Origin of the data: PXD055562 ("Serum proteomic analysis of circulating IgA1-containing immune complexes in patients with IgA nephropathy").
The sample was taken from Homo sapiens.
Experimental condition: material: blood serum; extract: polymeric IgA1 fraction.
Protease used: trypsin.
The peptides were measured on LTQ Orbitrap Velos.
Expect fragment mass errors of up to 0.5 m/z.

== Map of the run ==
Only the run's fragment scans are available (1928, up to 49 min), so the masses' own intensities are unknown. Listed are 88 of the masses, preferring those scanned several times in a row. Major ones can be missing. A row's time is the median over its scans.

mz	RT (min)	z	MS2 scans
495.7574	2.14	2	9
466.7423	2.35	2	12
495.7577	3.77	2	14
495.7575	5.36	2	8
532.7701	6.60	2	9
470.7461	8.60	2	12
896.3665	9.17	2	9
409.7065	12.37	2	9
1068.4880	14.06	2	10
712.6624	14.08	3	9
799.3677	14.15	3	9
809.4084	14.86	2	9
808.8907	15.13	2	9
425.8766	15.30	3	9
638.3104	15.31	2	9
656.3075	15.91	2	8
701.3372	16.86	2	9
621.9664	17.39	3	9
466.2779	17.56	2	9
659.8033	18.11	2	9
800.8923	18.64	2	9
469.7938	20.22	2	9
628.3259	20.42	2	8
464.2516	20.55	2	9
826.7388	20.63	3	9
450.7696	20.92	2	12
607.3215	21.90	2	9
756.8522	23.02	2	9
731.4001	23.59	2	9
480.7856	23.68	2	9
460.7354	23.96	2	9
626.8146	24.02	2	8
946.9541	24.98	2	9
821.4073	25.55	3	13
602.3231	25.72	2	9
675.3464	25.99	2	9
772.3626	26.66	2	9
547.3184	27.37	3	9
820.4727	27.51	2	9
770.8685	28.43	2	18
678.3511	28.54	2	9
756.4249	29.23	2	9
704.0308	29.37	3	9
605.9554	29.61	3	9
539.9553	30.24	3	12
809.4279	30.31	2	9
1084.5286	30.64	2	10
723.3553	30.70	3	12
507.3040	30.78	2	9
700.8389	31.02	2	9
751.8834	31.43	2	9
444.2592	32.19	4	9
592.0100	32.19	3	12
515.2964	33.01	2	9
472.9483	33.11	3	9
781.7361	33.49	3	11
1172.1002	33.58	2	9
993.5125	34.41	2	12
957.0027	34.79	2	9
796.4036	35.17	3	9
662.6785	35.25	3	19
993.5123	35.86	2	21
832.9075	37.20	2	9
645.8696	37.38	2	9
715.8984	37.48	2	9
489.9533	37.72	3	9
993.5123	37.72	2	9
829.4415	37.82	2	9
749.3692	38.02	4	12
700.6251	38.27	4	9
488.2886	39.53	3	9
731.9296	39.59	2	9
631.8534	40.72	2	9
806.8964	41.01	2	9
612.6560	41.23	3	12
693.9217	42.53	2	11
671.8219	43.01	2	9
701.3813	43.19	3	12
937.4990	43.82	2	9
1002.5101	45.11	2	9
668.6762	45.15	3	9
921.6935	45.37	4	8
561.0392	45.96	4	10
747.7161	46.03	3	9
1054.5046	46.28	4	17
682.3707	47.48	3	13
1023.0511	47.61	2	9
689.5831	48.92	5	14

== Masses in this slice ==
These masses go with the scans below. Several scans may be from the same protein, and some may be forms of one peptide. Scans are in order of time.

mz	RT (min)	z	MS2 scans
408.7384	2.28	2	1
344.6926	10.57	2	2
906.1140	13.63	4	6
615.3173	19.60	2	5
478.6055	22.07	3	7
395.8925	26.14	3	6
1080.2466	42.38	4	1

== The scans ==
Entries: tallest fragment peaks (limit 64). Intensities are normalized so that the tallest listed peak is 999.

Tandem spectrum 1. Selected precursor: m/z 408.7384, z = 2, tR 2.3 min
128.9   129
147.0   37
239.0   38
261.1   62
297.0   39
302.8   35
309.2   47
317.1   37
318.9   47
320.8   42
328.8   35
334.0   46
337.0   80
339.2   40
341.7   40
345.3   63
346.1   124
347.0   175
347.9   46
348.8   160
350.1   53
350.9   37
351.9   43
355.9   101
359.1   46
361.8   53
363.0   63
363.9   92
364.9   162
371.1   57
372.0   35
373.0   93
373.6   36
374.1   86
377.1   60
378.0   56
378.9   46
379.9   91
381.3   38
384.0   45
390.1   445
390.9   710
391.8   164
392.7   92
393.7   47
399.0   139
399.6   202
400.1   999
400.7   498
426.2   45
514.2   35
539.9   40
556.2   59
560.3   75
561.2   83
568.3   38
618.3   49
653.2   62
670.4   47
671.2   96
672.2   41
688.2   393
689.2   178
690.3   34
Assigned peaks: 390.1 y4, 560.3 y6 +LG, 688.2 y7 +Q, 671.2 y7-NH3, 239.0 b2-H2O, 400.1 parent-H2O(2+), 400.7 parent-NH3(2+), 672.2 y7-NH3 isotope, 689.2 y7 isotope
Candidates, best first: {"KQLGAGSR": "likely"}

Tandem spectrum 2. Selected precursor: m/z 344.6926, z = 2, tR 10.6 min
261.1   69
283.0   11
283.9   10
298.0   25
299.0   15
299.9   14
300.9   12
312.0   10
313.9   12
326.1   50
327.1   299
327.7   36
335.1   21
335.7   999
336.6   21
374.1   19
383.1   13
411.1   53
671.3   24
Assigned peaks: 261.1 y3 +GGK, 411.1 b4-NH3, 335.7 parent-H2O(2+)
Candidates, best first: {"DRVGGGK": "toss-up"}

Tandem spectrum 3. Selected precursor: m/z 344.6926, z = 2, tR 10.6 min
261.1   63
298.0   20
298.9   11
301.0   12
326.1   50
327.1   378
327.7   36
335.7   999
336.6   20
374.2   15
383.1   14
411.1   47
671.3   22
Assigned peaks: 261.1 y3 +GGK, 411.1 b4-NH3, 335.7 parent-H2O(2+)
Candidates, best first: {"DRVGGGK": "toss-up"}

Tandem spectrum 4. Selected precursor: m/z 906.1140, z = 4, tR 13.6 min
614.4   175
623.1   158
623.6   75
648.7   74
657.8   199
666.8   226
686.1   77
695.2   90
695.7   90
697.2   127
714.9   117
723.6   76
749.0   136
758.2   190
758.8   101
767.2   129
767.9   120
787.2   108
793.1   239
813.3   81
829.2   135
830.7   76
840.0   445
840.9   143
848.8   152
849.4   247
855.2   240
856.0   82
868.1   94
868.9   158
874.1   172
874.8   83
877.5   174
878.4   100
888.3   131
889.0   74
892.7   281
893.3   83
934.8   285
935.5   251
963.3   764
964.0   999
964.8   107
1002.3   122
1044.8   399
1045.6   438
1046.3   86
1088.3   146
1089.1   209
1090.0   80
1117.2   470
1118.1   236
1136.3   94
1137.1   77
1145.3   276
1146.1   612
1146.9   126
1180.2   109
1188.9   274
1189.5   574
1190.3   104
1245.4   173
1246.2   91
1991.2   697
Assigned peaks: 749.0 y18(2+), 813.3 y19(2+) +E, 963.3 y23(2+), 1044.8 y24(2+) +Y, 697.2 y24(3+), 1117.2 y26(2+) +GS, 1145.3 y27(2+) +G, 793.1 y28(3+) +S, 874.1 y31(3+) +GGE, 1002.3 b13, 1245.4 b16 +GGE, 666.8 b17(2+) +S, 695.7 b18(2+) +G, 723.6 b19(2+) +G, 767.2 b20(2+) +S, 848.8 b21(2+) +Y, 877.5 b22(2+) +G, 1180.2 y28-H2O(2+), 855.2 b12 or y30(3+), 934.8 y22(2+) or b24(2+), 1188.9 y28(2+) or y43(3+), 1246.2 b16 isotope
Candidates, best first: {"GGSGGSHGGGSGFGGESGGSYGGGEEASGSGGGYGGGSGKSSHS": "very likely"}

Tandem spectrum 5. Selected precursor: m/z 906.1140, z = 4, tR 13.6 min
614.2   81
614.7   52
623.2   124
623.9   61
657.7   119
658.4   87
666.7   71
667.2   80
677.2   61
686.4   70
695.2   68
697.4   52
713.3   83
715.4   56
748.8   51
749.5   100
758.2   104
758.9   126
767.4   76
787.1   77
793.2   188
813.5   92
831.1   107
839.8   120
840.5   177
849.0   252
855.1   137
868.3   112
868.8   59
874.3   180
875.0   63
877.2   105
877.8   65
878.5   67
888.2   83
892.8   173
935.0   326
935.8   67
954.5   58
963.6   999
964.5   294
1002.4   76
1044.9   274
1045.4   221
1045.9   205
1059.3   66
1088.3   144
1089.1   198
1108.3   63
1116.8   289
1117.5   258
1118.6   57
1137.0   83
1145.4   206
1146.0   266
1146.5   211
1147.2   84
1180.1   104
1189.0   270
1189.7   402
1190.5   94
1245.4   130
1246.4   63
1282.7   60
Same precursor as scan 4 and at about the same time. Shared peaks include that scan's b22(2+), y18(2+), y19(2+), y23(2+), y24(2+), y27(2+), y28(3+) and y31(3+).
Assigned peaks: 713.3 y17(2+), 748.8 y18(2+) +A, 813.5 y19(2+) +E, 935.0 y22(2+) +GGE, 963.6 y23(2+) +G, 1044.9 y24(2+) +Y, 1145.4 y27(2+) +GGS, 793.2 y28(3+) +S, 874.3 y31(3+) +GGE, 1002.4 b13, 1059.3 b14 +G, 1245.4 b16 +GE, 623.2 b16(2+), 666.7 b17(2+) +S, 695.2 b18(2+) +G, 767.4 b20(2+) +GS, 877.2 b22(2+) +YG, 849.0 b21(2+) or y30-H2O(3+), 855.1 b12 or y30(3+), 1088.3 y25(2+) or a15, 1189.0 y28(2+) or y43(3+), 1246.4 b16 isotope
Candidates, best first: {"GGSGGSHGGGSGFGGESGGSYGGGEEASGSGGGYGGGSGKSSHS": "very likely"}

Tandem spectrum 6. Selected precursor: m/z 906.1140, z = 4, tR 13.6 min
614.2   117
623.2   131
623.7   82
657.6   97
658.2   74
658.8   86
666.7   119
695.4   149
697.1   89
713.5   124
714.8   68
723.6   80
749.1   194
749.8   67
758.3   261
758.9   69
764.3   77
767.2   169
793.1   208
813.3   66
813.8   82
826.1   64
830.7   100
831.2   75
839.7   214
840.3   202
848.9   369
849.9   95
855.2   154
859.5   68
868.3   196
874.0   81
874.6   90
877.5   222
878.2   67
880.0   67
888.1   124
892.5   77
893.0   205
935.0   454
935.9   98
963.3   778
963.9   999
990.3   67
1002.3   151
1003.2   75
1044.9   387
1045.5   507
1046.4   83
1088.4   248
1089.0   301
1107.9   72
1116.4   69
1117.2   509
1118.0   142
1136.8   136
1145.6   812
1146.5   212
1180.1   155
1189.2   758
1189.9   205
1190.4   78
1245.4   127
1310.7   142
Same precursor as scan 4 and at about the same time. Shared peaks include that scan's b21(2+), b22(2+), y18(2+), y19(2+), y23(2+), y24(2+), y26(2+) and y27(2+).
Assigned peaks: 713.5 y17(2+), 749.1 y18(2+) +A, 813.3 y19(2+) +E, 935.0 y22(2+) +GGE, 963.3 y23(2+) +G, 1044.9 y24(2+) +Y, 1117.2 y26(2+) +GS, 1145.6 y27(2+) +G, 1189.2 y28(2+) +S, 1310.7 y31(2+) +GGE, 1002.3 b13, 1116.4 b15 +GG, 1245.4 b16 +E, 695.4 b18(2+) +SG, 848.9 b21(2+) +GSY, 877.5 b22(2+) +G, 1107.9 y26-H2O(2+), 623.7 y22(3+) or b16(2+), 855.2 b12 or y30(3+), 1088.4 y25(2+) or a15, 1003.2 b13 isotope
Candidates, best first: {"GGSGGSHGGGSGFGGESGGSYGGGEEASGSGGGYGGGSGKSSHS": "very likely"}

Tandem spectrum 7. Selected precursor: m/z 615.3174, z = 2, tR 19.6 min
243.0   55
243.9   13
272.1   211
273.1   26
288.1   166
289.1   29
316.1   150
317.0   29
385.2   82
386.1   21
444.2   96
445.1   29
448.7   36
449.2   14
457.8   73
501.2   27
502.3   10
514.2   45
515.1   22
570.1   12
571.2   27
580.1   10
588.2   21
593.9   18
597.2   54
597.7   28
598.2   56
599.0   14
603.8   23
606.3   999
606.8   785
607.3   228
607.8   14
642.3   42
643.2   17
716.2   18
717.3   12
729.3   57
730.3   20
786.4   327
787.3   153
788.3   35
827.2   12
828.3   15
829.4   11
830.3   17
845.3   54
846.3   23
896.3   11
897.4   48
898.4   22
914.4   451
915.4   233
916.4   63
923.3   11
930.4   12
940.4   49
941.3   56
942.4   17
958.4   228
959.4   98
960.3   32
Assigned peaks: 501.2 y3 +YYR, 588.2 y4 +S, 288.1 b3 +CAI, 514.2 b5 +II, 642.3 b6 +Q, 729.3 b7 +S, 571.2 y4-NH3, 606.3 parent-H2O(2+), 502.3 y3 isotope, 643.2 b6 isotope, 730.3 b7 isotope
Candidates, best first: {"CAIIIQSYYR": "toss-up"}

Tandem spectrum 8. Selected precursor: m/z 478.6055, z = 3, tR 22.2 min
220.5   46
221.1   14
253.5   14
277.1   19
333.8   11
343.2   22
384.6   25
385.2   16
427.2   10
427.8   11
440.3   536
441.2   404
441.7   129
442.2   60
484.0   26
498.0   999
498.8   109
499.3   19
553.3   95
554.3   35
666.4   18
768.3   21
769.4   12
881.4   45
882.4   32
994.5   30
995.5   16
Assigned peaks: 768.3 y6, 994.5 y8 +PE, 498.0 y8(2+), 440.3 b4, 666.4 b6 +PE, 769.4 y6 isotope, 995.5 y8 isotope
Candidates, best first: {"IVVQPETQHRAR": "likely"}

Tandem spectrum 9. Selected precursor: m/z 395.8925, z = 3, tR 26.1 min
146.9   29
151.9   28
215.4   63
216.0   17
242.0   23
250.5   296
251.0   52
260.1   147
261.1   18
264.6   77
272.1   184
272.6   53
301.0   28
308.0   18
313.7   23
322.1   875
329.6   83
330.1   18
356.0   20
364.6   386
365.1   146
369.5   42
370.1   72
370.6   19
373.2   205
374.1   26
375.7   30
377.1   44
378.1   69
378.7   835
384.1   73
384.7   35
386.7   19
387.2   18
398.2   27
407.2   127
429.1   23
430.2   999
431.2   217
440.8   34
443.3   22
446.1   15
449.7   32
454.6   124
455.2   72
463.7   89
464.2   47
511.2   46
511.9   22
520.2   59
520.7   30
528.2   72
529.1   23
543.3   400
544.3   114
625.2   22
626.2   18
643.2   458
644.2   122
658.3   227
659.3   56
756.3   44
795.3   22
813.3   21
Assigned peaks: 146.9 y1 +K, 272.6 y4(2+) +LQR, 407.2 y6(2+) +LR, 272.1 y6(3+), 373.2 b3 +EEN, 322.1 b5(2+) +LR, 378.1 b6(2+) +L, 356.0 b3-NH3, 374.1 b3 isotope
Candidates, best first: {"EENLRLQRK": "likely", "MERMHKLLK": "long shot"}
Another sequence also explains some of the peaks.

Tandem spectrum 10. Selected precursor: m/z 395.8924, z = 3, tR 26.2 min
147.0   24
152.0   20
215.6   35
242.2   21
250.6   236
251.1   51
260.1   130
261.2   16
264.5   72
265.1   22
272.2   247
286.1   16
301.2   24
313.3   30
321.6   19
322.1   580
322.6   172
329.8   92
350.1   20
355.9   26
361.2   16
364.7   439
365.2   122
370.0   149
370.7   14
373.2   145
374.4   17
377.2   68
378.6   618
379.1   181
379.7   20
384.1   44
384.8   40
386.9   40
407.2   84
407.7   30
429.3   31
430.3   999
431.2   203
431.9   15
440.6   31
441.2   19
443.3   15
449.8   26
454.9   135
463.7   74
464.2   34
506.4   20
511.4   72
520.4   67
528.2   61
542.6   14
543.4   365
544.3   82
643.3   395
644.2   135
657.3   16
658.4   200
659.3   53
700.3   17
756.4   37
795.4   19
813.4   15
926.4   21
Assigned peaks: 147.0 y1 +K, 260.1 y2 +L, 373.2 y3 +L, 251.1 y4(2+) +K, 813.4 b6, 407.2 b6(2+), 272.2 b6(3+), 926.4 b7 +L, 520.4 b8(2+) +L, 454.9 b7-H2O(2+) or y7-NH3(2+), 374.4 y3 isotope
Candidates, best first: {"MERMHKLLK": "very likely", "EENLRLQRK": "long shot"}
Another sequence also explains some of the peaks.

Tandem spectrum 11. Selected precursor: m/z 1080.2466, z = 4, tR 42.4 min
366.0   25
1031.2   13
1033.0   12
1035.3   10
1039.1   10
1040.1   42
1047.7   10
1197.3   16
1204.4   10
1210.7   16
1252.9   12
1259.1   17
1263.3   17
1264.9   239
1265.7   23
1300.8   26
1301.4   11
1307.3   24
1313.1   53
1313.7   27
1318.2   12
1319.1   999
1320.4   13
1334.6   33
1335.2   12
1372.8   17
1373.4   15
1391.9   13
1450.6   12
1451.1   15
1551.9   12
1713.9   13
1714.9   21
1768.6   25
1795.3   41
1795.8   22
Assigned peaks: 1714.9 y15, 1319.1 y23(2+)
Candidates, best first: {"ATPAEEVEDSNDSSYSEPPDVQQQLNHYQSAALARNNSR": "toss-up"}

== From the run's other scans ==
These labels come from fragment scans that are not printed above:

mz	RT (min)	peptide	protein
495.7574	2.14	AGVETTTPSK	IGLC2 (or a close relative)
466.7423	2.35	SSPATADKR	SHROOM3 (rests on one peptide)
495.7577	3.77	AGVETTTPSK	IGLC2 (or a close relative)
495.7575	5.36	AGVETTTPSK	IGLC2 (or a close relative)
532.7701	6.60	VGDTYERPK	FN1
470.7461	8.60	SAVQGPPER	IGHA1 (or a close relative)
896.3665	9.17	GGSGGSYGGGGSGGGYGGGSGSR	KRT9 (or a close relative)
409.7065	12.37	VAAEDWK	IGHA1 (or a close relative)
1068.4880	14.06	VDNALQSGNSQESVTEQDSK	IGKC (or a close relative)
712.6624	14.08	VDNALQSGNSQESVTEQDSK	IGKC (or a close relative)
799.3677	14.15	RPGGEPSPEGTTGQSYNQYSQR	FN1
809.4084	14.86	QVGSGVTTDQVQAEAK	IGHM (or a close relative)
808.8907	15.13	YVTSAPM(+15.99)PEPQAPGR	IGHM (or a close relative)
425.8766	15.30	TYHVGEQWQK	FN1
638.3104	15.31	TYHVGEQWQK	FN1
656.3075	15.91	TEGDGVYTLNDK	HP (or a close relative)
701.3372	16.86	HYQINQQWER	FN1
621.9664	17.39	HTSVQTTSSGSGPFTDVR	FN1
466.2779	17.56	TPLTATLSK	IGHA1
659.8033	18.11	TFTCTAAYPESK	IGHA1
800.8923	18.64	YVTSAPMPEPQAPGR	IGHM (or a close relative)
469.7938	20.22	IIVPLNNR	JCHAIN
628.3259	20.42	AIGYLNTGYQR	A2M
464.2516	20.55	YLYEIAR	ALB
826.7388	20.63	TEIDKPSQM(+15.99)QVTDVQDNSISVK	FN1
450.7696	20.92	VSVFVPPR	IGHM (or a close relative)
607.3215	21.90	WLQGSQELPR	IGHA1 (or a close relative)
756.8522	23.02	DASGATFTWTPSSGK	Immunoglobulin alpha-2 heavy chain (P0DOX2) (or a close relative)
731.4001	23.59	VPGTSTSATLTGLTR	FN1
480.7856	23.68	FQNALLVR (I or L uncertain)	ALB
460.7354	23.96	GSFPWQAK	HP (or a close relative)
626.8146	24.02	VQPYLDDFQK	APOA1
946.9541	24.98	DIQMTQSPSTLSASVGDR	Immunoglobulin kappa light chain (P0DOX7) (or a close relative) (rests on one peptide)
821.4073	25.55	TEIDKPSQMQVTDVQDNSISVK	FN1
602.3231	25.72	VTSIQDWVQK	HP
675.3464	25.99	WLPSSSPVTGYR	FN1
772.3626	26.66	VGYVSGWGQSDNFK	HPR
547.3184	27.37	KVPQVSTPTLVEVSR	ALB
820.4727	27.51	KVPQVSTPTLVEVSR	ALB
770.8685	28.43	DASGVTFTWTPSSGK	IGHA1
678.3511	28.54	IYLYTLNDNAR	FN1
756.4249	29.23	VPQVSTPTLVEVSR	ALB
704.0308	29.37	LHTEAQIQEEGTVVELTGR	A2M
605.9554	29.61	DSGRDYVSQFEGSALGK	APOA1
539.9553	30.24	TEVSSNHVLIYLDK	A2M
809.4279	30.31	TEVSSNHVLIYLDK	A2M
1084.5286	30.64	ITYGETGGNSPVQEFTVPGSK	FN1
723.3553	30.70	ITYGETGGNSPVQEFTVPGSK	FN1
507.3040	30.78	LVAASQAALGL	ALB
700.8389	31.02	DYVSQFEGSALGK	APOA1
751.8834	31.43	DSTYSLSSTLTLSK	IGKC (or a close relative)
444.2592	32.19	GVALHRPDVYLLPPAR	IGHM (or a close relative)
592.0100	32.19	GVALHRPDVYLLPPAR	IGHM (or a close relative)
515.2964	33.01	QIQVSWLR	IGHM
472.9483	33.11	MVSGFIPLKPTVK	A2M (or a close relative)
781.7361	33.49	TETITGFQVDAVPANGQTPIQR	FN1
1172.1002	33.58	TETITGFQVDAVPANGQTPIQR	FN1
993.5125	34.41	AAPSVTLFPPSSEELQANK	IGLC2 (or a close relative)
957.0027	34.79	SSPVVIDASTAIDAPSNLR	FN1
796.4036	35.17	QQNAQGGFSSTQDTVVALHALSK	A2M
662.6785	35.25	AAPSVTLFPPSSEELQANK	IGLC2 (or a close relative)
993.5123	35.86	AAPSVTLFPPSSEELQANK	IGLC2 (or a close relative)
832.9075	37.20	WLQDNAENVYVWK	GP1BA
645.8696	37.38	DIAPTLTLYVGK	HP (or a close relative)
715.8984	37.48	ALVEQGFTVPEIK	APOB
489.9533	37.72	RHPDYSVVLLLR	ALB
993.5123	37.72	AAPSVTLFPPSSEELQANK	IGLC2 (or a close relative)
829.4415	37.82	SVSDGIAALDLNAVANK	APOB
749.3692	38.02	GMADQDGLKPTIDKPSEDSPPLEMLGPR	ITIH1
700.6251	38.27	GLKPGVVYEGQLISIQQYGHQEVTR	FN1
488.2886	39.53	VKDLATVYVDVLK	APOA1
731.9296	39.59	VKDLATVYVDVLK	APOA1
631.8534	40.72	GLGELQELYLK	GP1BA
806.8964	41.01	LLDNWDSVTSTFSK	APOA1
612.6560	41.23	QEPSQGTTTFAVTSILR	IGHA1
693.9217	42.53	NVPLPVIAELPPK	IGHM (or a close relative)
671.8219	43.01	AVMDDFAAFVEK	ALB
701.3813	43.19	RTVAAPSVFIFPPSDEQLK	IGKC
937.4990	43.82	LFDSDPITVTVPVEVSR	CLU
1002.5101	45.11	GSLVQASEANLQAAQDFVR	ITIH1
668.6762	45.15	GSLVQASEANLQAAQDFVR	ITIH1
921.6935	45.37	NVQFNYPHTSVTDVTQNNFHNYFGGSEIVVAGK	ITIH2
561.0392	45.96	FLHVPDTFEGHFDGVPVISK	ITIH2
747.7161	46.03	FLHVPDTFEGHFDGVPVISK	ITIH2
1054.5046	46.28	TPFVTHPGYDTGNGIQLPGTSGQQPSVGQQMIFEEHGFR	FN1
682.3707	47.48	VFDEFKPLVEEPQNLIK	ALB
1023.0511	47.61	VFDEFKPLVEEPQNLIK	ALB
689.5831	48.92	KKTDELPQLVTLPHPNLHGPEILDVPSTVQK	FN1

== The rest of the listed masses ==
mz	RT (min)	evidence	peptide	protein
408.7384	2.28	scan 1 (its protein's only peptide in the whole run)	KQLGAGSR (uncertain)	PLGLA (or a close relative), if the peptide is right (rests on one peptide)
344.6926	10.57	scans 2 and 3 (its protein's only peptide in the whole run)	DRVGGGK (uncertain)	LTN1, if the peptide is right (rests on one peptide)
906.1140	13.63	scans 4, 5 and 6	GGSGGSHGGGSGFGGESGGSYGGGEEASGSGGGYGGGSGKSSHS	-
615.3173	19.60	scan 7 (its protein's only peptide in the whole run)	CAIIIQSYYR (only a guess)	ASPM, if the peptide is right (rests on one peptide)
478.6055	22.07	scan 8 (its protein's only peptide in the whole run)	IVVQPETQHRAR (uncertain)	NFAT5, if the peptide is right (rests on one peptide)
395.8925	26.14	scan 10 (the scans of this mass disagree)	MERMHKLLK	-
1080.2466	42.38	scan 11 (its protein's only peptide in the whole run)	ATPAEEVEDSNDSSYSEPPDVQQQLNHYQSAALARNNSR (uncertain)	ZNF462, if the peptide is right (rests on one peptide)